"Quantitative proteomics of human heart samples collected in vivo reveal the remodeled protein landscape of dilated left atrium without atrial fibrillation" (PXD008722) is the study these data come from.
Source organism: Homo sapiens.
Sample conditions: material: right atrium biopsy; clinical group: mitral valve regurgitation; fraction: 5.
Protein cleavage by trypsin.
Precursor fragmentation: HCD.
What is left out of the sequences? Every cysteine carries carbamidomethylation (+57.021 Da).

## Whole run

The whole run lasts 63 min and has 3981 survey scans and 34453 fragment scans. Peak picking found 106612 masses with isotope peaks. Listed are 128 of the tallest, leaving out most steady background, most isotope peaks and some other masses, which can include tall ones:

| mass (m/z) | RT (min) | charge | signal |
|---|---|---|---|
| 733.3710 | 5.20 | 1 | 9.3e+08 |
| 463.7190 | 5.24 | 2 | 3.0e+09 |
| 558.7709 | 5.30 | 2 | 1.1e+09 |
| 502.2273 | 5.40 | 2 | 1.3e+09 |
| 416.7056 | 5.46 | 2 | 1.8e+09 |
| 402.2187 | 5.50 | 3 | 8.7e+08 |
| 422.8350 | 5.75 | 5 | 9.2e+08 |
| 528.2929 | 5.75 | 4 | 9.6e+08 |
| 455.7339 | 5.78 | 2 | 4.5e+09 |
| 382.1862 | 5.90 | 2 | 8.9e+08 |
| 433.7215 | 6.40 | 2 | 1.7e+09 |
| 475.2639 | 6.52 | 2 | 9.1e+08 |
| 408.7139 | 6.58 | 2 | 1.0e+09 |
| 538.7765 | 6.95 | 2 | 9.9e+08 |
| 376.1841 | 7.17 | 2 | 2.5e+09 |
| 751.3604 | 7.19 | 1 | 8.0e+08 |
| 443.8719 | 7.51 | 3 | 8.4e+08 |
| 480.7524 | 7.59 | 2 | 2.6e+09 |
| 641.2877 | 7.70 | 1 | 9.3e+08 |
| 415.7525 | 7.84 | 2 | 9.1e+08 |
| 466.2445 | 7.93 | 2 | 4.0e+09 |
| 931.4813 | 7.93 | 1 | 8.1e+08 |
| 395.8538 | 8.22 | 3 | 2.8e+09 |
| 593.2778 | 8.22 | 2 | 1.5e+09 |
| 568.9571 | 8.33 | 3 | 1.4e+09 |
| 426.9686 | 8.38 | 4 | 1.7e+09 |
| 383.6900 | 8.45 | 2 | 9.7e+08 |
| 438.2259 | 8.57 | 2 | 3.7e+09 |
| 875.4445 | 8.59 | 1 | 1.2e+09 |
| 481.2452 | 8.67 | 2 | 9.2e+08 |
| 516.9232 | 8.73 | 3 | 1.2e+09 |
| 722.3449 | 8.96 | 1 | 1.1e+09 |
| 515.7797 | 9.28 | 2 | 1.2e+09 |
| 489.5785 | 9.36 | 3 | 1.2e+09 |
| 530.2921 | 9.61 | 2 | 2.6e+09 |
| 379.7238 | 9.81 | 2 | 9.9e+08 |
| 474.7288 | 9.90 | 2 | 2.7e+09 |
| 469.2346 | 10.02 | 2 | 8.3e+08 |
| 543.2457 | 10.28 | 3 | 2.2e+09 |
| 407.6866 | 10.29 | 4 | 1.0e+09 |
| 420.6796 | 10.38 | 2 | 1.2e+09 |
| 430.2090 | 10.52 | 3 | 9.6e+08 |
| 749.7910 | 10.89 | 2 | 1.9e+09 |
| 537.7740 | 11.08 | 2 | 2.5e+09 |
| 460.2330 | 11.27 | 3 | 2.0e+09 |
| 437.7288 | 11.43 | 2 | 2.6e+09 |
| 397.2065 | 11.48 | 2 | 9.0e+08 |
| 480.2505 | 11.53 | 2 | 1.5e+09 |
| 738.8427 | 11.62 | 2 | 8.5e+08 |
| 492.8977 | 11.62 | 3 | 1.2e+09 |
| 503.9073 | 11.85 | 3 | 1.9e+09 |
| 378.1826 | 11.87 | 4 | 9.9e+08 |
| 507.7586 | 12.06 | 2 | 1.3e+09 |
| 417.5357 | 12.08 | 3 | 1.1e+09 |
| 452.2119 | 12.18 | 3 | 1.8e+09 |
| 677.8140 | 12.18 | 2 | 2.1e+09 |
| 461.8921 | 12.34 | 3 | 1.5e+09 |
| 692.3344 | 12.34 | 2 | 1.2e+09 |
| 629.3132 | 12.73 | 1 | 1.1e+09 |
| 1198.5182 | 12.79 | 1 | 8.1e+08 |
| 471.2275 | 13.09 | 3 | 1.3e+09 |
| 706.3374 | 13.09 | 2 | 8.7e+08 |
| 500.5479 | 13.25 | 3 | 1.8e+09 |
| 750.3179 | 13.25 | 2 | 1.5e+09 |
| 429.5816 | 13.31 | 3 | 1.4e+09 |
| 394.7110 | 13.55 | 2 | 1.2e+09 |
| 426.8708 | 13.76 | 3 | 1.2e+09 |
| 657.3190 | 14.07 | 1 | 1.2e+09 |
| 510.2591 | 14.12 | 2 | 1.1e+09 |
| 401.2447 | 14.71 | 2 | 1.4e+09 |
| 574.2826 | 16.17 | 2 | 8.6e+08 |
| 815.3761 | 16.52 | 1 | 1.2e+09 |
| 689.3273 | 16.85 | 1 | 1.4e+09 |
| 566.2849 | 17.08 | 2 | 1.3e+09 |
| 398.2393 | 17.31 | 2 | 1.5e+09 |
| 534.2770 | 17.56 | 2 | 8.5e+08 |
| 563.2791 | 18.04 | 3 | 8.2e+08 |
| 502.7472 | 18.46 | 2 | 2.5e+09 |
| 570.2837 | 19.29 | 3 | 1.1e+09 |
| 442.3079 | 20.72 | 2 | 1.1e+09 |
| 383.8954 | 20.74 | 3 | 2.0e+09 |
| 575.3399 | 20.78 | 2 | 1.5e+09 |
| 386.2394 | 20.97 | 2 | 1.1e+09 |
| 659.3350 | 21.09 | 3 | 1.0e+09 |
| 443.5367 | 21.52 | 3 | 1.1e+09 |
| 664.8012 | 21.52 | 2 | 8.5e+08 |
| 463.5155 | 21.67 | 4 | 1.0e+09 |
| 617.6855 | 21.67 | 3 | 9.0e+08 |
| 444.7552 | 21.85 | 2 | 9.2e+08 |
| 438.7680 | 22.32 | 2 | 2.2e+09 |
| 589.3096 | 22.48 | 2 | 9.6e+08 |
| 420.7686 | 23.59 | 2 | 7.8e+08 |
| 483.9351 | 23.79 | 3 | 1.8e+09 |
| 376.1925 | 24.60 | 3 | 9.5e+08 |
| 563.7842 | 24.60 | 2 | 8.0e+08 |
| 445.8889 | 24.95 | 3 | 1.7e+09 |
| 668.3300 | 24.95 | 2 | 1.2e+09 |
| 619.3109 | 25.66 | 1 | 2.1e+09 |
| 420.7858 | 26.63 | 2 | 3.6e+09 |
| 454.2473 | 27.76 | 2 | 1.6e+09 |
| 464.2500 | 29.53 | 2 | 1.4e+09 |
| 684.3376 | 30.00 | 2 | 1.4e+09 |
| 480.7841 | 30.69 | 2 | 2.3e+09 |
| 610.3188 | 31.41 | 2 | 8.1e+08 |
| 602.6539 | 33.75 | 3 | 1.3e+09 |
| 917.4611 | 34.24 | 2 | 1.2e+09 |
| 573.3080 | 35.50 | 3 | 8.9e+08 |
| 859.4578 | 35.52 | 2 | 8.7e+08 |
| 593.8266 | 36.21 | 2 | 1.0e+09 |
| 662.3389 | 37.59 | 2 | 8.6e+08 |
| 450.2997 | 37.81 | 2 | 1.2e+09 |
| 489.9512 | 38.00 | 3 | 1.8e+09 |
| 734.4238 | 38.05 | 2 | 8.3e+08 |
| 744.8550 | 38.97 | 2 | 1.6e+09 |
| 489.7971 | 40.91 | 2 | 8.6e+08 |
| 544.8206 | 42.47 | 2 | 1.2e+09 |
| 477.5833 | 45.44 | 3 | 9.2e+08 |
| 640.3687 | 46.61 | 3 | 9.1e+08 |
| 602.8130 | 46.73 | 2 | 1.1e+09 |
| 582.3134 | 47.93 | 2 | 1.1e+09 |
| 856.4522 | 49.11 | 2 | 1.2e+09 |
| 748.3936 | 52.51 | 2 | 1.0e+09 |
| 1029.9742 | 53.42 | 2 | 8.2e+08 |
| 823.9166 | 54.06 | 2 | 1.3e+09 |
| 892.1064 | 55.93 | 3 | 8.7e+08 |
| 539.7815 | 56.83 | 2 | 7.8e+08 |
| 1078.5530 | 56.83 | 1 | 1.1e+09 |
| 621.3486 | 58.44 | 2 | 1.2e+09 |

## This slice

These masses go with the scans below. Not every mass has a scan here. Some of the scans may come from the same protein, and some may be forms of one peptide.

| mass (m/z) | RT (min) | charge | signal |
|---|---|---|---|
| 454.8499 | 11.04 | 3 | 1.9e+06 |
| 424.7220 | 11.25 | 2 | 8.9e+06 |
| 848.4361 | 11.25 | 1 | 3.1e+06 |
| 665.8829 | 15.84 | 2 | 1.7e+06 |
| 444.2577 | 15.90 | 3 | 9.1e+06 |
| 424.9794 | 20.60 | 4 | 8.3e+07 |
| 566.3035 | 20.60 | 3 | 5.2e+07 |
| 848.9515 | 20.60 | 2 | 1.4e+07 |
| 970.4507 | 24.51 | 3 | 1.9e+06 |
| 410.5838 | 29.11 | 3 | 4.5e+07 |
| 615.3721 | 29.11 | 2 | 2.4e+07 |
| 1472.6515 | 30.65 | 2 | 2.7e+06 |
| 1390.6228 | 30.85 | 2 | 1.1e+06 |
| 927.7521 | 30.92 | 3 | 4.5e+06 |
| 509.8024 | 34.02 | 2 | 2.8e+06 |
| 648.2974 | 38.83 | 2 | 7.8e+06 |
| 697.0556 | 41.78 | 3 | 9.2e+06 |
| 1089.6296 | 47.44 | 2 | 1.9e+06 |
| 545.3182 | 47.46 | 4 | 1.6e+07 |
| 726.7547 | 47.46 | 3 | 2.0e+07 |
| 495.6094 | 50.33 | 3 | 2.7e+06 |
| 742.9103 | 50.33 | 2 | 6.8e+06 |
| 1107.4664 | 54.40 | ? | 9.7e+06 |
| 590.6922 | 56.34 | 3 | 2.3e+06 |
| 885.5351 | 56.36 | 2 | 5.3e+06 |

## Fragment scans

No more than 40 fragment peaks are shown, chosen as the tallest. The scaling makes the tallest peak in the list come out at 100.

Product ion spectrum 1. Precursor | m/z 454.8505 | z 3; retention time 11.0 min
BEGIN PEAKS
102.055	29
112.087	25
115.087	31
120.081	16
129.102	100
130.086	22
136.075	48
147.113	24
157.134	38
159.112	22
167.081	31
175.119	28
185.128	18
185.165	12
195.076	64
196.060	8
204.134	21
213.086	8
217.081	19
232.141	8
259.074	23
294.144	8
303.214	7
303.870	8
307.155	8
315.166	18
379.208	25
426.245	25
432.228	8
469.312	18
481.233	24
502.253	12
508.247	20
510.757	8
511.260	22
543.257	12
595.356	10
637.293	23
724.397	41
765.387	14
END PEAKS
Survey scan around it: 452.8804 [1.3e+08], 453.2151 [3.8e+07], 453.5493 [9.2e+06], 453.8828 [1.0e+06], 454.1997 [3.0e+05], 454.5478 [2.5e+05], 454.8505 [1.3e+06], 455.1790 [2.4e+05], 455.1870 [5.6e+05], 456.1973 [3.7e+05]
Candidates: no peptide assigned

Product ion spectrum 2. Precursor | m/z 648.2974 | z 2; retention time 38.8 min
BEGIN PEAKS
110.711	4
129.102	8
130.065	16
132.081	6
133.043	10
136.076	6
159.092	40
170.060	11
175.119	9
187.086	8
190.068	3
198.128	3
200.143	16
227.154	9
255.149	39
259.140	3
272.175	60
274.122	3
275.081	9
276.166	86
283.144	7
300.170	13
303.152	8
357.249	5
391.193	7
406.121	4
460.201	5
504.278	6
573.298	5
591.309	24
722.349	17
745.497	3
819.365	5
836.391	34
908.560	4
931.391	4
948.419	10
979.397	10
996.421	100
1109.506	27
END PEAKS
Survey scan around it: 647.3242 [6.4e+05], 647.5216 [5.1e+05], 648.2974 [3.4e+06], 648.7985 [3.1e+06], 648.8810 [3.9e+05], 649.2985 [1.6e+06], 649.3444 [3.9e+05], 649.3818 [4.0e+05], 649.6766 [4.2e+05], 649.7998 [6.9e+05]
Candidates:
  WLCNMSIDTR	confident, 99%
Source protein: Protein unc-45 homolog B (UNC45B, Q8IWX7)
Assigned peaks: imm. C(cam) at 133.043 | imm. W at 159.092 | y1 at 175.119 | y2-17 at 259.140 | a2 at 272.175 | LC internal at 274.122 | CN internal at 275.081 | y2 at 276.166 | b2 at 300.170 | y3 at 391.193 | CNM internal at 406.121 | b3 at 460.201 | y4 at 504.278 | y5-18 at 573.298 | y5 at 591.309 | y6 at 722.349 | y7-17 at 819.365 | y7 at 836.391 | y8-17 at 979.397 | y8 at 996.421 | y9 at 1109.506

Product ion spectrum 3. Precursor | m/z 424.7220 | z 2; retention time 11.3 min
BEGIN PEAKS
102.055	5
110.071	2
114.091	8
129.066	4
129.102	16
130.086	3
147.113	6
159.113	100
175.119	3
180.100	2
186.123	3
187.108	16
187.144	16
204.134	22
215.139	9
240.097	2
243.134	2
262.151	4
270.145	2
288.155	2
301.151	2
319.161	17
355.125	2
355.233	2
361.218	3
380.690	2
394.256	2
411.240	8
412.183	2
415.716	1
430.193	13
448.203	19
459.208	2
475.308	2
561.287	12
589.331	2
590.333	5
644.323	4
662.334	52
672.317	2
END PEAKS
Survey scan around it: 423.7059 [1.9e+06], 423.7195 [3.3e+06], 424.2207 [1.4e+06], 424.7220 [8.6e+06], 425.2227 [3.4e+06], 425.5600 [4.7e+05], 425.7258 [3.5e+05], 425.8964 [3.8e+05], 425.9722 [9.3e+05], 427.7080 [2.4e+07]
Candidates:
  SVTLEDGK	confident, 99%
Source protein: NADP-dependent malic enzyme, mitochondrial (ME3, Q16798)
Assigned peaks: imm. E at 102.055 | y1-18 at 129.102 | y1-17 at 130.086 | y1 at 147.113 | a2 at 159.113 | y2-18 at 186.123 | b2 at 187.108 | TL-28 internal at 187.144 | y2 at 204.134 | TL internal at 215.139 | LE internal at 243.134 | b3-18 at 270.145 | b3 at 288.155 | y3-18 at 301.151 | y3 at 319.161 | precursor-18^2 at 415.716 | y4-18 at 430.193 | y4 at 448.203 | TLED internal at 459.208 | y5 at 561.287 | y6-18 at 644.323 | y6 at 662.334

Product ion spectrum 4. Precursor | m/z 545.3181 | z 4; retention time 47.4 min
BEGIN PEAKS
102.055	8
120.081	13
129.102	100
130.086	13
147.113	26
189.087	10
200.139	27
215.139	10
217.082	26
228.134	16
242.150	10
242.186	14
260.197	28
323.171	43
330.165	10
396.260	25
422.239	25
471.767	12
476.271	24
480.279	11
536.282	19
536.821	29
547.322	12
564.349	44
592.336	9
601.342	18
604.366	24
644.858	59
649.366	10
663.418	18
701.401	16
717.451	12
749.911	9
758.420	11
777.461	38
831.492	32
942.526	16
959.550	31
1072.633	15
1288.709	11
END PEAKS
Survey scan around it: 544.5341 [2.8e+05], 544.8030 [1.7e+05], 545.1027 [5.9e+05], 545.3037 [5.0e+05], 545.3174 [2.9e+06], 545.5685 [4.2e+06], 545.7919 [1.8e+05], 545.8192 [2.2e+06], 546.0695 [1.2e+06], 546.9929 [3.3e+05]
Candidates:
  KLPGPAVNLSEIQNIKSELK	confident, 99%
Source protein: Small muscular protein (SMPX, Q9UHP9)
Assigned peaks: imm. E at 102.055 | y1-18 at 129.102 | y1-17 at 130.086 | y1 at 147.113 | SE-28 internal at 189.087 | NL-28 internal at 200.139 | SE internal at 217.082 | NL internal at 228.134 | IQ internal at 242.150 | b2 at 242.186 | y2 at 260.197 | PGPA internal at 323.171 | LSE internal at 330.165 | b4 at 396.260 | PGPAV internal at 422.239 | y8-17^2 at 471.767 | y4 at 476.271 | y8^2 at 480.279 | PGPAVN internal at 536.282 | y9^2 at 536.821 | b6-17 at 547.322 | b6 at 564.349 | y10-18^2 at 592.336 | y10^2 at 601.342 | y5 at 604.366 | y11^2 at 644.858 | b7 at 663.418 | y12^2 at 701.401 | y6 at 717.451 | y13-17^2 at 749.911 | y13^2 at 758.420 | b8 at 777.461 | y7 at 831.492 | y8-17 at 942.526 | y8 at 959.550 | y9 at 1072.633 | y11 at 1288.709

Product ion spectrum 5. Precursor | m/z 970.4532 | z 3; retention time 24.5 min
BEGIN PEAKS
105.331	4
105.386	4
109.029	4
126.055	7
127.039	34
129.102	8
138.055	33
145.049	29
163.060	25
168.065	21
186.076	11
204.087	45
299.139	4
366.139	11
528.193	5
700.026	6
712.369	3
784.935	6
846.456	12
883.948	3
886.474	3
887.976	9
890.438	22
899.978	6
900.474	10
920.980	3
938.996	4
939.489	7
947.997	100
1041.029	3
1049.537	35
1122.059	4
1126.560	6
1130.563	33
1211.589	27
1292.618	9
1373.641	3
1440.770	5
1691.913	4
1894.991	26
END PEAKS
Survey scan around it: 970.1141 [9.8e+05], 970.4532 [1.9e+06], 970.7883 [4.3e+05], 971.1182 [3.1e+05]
Candidates: not identified

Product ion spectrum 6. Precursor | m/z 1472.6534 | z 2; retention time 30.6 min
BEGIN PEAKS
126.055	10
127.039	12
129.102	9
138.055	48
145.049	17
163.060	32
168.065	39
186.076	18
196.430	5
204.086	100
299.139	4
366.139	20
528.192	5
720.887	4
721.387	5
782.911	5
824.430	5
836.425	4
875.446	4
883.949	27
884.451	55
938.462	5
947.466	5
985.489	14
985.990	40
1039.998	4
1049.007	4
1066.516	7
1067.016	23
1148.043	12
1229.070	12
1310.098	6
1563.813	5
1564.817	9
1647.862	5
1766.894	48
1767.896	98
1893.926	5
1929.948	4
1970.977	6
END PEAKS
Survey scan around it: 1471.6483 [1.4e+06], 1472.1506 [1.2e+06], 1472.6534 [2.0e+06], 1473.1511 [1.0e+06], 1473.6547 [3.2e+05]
Candidates: no confident match

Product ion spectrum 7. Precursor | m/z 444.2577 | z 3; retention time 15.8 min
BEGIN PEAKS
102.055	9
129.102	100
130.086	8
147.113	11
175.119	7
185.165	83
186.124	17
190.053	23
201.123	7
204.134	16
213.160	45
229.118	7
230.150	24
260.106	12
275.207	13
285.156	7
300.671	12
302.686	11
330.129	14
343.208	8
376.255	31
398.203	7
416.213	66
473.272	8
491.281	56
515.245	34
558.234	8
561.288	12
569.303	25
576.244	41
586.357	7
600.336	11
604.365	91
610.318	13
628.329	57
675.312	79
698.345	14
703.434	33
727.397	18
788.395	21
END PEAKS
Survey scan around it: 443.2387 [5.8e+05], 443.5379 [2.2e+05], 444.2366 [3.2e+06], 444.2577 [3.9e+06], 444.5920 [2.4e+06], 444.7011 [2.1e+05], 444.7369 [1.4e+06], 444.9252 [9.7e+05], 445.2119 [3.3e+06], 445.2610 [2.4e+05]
Candidates:
  GKEEALVLDTKK	confident, 99%
Source protein: Protein unc-45 homolog B (UNC45B, Q8IWX7)
Assigned peaks: imm. E at 102.055 | y1-18 at 129.102 | y1-17 at 130.086 | y1 at 147.113 | b2 at 186.124 | y2 at 275.207 | y5^2 at 302.686 | EEA internal at 330.129 | y3 at 376.255 | y4-18 at 473.272 | y4 at 491.281 | b5 at 515.245 | y5-18 at 586.357 | a6 at 600.336 | y5 at 604.365 | b6-18 at 610.318 | b6 at 628.329 | y6 at 703.434 | b7 at 727.397

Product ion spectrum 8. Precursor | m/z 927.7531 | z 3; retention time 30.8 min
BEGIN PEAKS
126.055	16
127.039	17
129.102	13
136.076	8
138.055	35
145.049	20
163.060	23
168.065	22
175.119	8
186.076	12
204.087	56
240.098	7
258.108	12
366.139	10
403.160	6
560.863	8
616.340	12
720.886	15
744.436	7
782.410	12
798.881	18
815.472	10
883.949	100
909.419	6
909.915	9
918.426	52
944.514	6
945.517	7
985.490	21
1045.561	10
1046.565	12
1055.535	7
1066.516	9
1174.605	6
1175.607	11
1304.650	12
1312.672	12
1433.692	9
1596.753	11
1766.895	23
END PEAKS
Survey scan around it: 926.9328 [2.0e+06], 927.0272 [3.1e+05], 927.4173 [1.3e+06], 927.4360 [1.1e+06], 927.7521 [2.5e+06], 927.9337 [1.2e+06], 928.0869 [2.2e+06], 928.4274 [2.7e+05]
Candidates: unidentified

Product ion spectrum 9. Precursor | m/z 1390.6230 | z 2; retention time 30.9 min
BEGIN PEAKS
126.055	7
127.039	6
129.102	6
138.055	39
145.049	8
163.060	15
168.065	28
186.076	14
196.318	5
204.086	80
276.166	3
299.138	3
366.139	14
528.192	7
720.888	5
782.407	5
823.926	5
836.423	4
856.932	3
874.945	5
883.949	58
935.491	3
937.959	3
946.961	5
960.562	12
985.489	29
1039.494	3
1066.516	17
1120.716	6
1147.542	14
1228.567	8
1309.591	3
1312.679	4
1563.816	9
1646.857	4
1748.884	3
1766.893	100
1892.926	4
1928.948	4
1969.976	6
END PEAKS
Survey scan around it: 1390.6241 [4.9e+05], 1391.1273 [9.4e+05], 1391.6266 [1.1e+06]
Candidates: no peptide assigned

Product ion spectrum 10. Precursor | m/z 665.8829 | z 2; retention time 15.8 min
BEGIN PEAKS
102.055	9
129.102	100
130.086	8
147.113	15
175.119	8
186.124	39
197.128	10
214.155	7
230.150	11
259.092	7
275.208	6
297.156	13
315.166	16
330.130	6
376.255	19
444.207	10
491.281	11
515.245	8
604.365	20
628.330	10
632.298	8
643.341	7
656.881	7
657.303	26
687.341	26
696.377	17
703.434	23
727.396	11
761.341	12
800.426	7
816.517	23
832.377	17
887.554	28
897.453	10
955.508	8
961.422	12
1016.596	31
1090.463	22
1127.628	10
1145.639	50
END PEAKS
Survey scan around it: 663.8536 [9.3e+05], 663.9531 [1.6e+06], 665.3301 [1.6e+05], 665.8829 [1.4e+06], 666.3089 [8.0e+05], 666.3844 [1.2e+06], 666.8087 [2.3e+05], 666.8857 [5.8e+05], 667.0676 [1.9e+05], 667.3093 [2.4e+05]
The same neutral mass as scan 7, in a different charge state and at about the same time. Recurring here: that scan's b6, b7, y1, y2, y3, y4, y5 and y6.
Candidates:
  GKEEALVLDTKK	confident, 99%
Source protein: Protein unc-45 homolog B (UNC45B, Q8IWX7)
Assigned peaks: imm. E at 102.055 | y1-18 at 129.102 | y1-17 at 130.086 | y1 at 147.113 | b2 at 186.124 | TK internal at 230.150 | EE internal at 259.092 | y2 at 275.208 | b3-18 at 297.156 | b3 at 315.166 | EEA internal at 330.130 | y3 at 376.255 | b4 at 444.207 | y4 at 491.281 | b5 at 515.245 | y5 at 604.365 | b6 at 628.330 | precursor-18^2 at 656.881 | y6 at 703.434 | b7 at 727.396 | y7 at 816.517 | y8 at 887.554 | b9 at 955.508 | y9 at 1016.596 | y10-18 at 1127.628 | y10 at 1145.639
Likely also present: QLEEAEEEAQR [z=2] - y1 at 175.119 | y5 at 632.298 | y6 at 761.341 | y7 at 832.377 | y8 at 961.422 | y9 at 1090.463

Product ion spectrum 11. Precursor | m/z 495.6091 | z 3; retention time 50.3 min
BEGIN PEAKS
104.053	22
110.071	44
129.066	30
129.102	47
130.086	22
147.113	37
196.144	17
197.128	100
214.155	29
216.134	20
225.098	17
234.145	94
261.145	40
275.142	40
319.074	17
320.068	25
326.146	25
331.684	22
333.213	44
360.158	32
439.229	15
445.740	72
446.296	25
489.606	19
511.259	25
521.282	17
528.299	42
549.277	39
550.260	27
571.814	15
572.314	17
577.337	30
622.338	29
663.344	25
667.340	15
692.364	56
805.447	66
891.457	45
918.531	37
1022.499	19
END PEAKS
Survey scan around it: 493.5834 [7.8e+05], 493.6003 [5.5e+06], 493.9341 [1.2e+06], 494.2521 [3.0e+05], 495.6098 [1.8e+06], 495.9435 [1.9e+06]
Candidates:
  QITSHLLDMLVSK	confident, 99%
Source protein: Protein unc-45 homolog B (UNC45B, Q8IWX7)
Assigned peaks: imm. M at 104.053 | imm. H at 110.071 | y1-18 at 129.102 | y1-17 at 130.086 | y1 at 147.113 | a2 at 214.155 | y2-18 at 216.134 | SH internal at 225.098 | y2 at 234.145 | b5-18^2 at 275.142 | TSH internal at 326.146 | b6-18^2 at 331.684 | y3 at 333.213 | LDM internal at 360.158 | ITSH internal at 439.229 | b8-18^2 at 445.740 | y4 at 446.296 | precursor-18^3 at 489.606 | b9-18^2 at 511.259 | y9^2 at 528.299 | b5-18 at 549.277 | b5-17 at 550.260 | y10^2 at 571.814 | y10^2 M+1 at 572.314 | y5 at 577.337 | y11^2 at 622.338 | b6-17 at 663.344 | y6 at 692.364 | y7 at 805.447 | b8-17 at 891.457 | y8 at 918.531 | b9-17 at 1022.499

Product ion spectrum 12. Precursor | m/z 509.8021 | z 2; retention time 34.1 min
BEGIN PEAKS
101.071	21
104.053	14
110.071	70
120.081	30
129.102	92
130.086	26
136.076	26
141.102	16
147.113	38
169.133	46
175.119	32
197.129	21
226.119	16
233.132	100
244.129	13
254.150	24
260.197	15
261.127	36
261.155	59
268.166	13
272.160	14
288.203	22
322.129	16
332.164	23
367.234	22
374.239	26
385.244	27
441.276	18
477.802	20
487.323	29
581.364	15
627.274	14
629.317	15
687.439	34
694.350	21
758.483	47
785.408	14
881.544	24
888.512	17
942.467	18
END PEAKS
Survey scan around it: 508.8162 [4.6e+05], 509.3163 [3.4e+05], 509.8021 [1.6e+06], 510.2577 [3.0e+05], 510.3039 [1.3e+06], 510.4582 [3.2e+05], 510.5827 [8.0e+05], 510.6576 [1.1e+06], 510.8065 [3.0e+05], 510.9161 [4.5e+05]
Candidates:
  M[Oxidation]LASILINK	confident, 99%
Source protein: Protein unc-45 homolog B (UNC45B, Q8IWX7)
Assigned peaks: imm. M at 104.053 | y1-18 at 129.102 | y1-17 at 130.086 | y1 at 147.113 | b2-64 at 197.129 | a2 at 233.132 | y2-17 at 244.129 | LAS-18 internal at 254.150 | b2 at 261.127 | y2 at 261.155 | b3-64 at 268.166 | LAS internal at 272.160 | b3 at 332.164 | y3 at 374.239 | LASI internal at 385.244 | precursor-64^2 at 477.802 | y4 at 487.323 | b6-64 at 581.364 | y6 at 687.439 | y7 at 758.483

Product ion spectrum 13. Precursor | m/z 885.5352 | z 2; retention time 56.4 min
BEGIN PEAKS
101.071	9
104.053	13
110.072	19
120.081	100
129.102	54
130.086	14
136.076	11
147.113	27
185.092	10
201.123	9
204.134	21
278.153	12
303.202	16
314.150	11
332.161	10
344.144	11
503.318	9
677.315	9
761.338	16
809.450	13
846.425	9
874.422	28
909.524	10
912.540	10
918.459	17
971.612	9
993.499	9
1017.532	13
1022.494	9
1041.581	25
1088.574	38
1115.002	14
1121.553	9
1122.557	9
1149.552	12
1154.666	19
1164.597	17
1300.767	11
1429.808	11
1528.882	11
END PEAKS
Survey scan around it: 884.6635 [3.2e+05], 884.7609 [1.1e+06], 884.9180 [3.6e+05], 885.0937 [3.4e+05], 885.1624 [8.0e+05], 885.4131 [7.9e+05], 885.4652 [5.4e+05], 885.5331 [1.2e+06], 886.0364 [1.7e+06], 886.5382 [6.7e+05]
Candidates:
  KLVESELLEILTVVGK	confident, 99%
Source protein: Protein unc-45 homolog B (UNC45B, Q8IWX7)
Assigned peaks: y1-18 at 129.102 | y1-17 at 130.086 | y1 at 147.113 | y2 at 204.134 | y3 at 303.202 | y5 at 503.318 | b8 at 912.540 | y9 at 971.612 | b9 at 1041.581 | b10 at 1154.666 | y12 at 1300.767 | y13 at 1429.808 | y14 at 1528.882

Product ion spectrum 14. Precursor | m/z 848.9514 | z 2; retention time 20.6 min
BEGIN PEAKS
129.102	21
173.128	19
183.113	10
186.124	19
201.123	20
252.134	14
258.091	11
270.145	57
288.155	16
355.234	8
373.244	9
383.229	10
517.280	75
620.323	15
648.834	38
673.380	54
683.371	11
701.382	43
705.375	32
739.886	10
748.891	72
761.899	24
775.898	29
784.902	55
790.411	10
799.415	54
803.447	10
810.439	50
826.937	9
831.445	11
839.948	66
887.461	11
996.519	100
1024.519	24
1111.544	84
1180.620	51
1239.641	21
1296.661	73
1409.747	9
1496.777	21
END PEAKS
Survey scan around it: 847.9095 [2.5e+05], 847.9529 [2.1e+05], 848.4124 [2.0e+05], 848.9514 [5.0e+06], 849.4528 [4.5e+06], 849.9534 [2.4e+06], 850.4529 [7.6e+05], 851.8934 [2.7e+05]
Candidates:
  VTSLGKDWHRPCLK	confident, 99%
Source protein: Cysteine-rich protein 1 (CRIP1, P50238)
Assigned peaks: y1-18 at 129.102 | a2 at 173.128 | b2-18 at 183.113 | GK internal at 186.124 | b2 at 201.123 | PC internal at 258.091 | b3-18 at 270.145 | b3 at 288.155 | b4-18 at 383.229 | y4 at 517.280 | y9^2 at 620.323 | y10^2 at 648.834 | y5 at 673.380 | b7-18 at 683.371 | b7 at 701.382 | y11^2 at 705.375 | y12-18^2 at 739.886 | y12^2 at 748.891 | b13^2 at 775.898 | y13-18^2 at 790.411 | y13^2 at 799.415 | y6 at 810.439 | precursor-18^2 at 839.948 | b8 at 887.461 | y7 at 996.519 | b9 at 1024.519 | y8 at 1111.544 | b10 at 1180.620 | y9 at 1239.641 | y10 at 1296.661 | y11 at 1409.747 | y12 at 1496.777

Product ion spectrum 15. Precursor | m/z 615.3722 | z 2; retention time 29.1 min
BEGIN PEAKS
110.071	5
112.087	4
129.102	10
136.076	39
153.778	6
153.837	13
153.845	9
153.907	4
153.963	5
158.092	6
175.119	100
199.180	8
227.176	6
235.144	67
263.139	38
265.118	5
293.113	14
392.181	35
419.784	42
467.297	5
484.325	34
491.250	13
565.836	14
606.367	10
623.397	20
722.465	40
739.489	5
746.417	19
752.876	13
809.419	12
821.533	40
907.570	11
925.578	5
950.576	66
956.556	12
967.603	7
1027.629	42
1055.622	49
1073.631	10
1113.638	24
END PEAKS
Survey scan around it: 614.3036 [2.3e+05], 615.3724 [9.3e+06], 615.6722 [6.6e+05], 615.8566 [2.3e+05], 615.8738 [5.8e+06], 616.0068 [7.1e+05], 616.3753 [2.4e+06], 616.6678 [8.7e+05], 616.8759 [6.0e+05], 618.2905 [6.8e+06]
Candidates:
  VYEVVRPLVR	confident, 99%
Source protein: Protein unc-45 homolog B (UNC45B, Q8IWX7)
Assigned peaks: imm. R-17 at 112.087 | imm. Y at 136.076 | y1-17 at 158.092 | y1 at 175.119 | a2 at 235.144 | b2 at 263.139 | YE-28 internal at 265.118 | YE internal at 293.113 | b3 at 392.181 | y7^2 at 419.784 | y4-17 at 467.297 | y4 at 484.325 | b4 at 491.250 | y9^2 at 565.836 | precursor-18^2 at 606.367 | y5-17 at 623.397 | y6-17 at 722.465 | y6 at 739.489 | b6 at 746.417 | y7-17 at 821.533 | y8-17 at 950.576 | b8 at 956.556 | y8 at 967.603 | a9 at 1027.629 | b9 at 1055.622 | y9-17 at 1113.638

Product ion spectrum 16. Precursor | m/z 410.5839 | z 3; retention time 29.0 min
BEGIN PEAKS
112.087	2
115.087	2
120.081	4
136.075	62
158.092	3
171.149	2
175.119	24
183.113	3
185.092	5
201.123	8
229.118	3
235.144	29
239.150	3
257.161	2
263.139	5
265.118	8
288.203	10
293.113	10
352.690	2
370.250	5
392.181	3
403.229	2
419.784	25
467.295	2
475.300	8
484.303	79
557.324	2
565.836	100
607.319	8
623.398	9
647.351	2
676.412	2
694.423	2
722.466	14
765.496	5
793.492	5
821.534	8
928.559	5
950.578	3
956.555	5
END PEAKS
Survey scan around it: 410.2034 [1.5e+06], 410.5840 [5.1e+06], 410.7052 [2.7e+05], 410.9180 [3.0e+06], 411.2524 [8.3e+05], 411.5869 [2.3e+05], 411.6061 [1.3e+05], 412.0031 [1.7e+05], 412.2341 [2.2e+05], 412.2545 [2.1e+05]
Same neutral mass as scan 15, at another charge and at about the same time. Shared peaks include that scan's b2, b3, b8, y1, y7^2 and y9^2.
Candidates:
  VYEVVRPLVR	confident, 99%
Source protein: Protein unc-45 homolog B (UNC45B, Q8IWX7)
Assigned peaks: imm. R-17 at 112.087 | imm. Y at 136.075 | y1-17 at 158.092 | y1 at 175.119 | EV-28 internal at 201.123 | EV internal at 229.118 | a2 at 235.144 | y2-17 at 257.161 | b2 at 263.139 | YE-28 internal at 265.118 | YE internal at 293.113 | y6^2 at 370.250 | b3 at 392.181 | y7^2 at 419.784 | y4-17 at 467.295 | y8-18^2 at 475.300 | y8^2 at 484.303 | y9-17^2 at 557.324 | y9^2 at 565.836 | y5-17 at 623.398 | y6-17 at 722.466 | y7-17 at 821.534 | a8 at 928.559 | y8-17 at 950.578 | b8 at 956.555

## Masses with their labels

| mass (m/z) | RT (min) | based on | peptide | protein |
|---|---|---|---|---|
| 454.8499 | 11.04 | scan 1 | not assigned | - |
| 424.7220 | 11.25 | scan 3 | SVTLEDGK | ME3 |
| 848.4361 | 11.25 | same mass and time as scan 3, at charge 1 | SVTLEDGK | ME3 |
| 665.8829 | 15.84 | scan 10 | GKEEALVLDTKK | UNC45B |
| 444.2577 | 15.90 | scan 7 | GKEEALVLDTKK | UNC45B |
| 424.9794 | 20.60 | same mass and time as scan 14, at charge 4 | VTSLGKDWHRPCLK | CRIP1 |
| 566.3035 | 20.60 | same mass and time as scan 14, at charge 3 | VTSLGKDWHRPCLK | CRIP1 |
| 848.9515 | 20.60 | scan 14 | VTSLGKDWHRPCLK | CRIP1 |
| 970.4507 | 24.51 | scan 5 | not assigned | - |
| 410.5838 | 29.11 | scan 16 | VYEVVRPLVR | UNC45B |
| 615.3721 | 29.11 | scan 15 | VYEVVRPLVR | UNC45B |
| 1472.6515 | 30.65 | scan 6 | not assigned | - |
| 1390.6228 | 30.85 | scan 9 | not assigned | - |
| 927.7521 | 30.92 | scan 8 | not assigned | - |
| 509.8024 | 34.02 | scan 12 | M[Oxidation]LASILINK | UNC45B |
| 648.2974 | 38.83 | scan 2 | WLCNMSIDTR | UNC45B |
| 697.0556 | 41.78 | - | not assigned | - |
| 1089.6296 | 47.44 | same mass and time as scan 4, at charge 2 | KLPGPAVNLSEIQNIKSELK | SMPX |
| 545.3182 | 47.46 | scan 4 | KLPGPAVNLSEIQNIKSELK | SMPX |
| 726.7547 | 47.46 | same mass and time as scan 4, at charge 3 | KLPGPAVNLSEIQNIKSELK | SMPX |
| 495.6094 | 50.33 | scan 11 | QITSHLLDMLVSK | UNC45B |
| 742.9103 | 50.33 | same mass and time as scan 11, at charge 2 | QITSHLLDMLVSK | UNC45B |
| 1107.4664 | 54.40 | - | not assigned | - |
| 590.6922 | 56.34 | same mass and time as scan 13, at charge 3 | KLVESELLEILTVVGK | UNC45B |
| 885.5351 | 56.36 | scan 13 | KLVESELLEILTVVGK | UNC45B |

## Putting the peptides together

- Scans 2, 7, 10, 11, 12, 13, 15 and 16: 6 peptides of Protein unc-45 homolog B (UNC45B, Q8IWX7). These scans cover residues 262-273, 277-289, 353-361, 517-526, 716-725 and 885-900 of its 931 residues.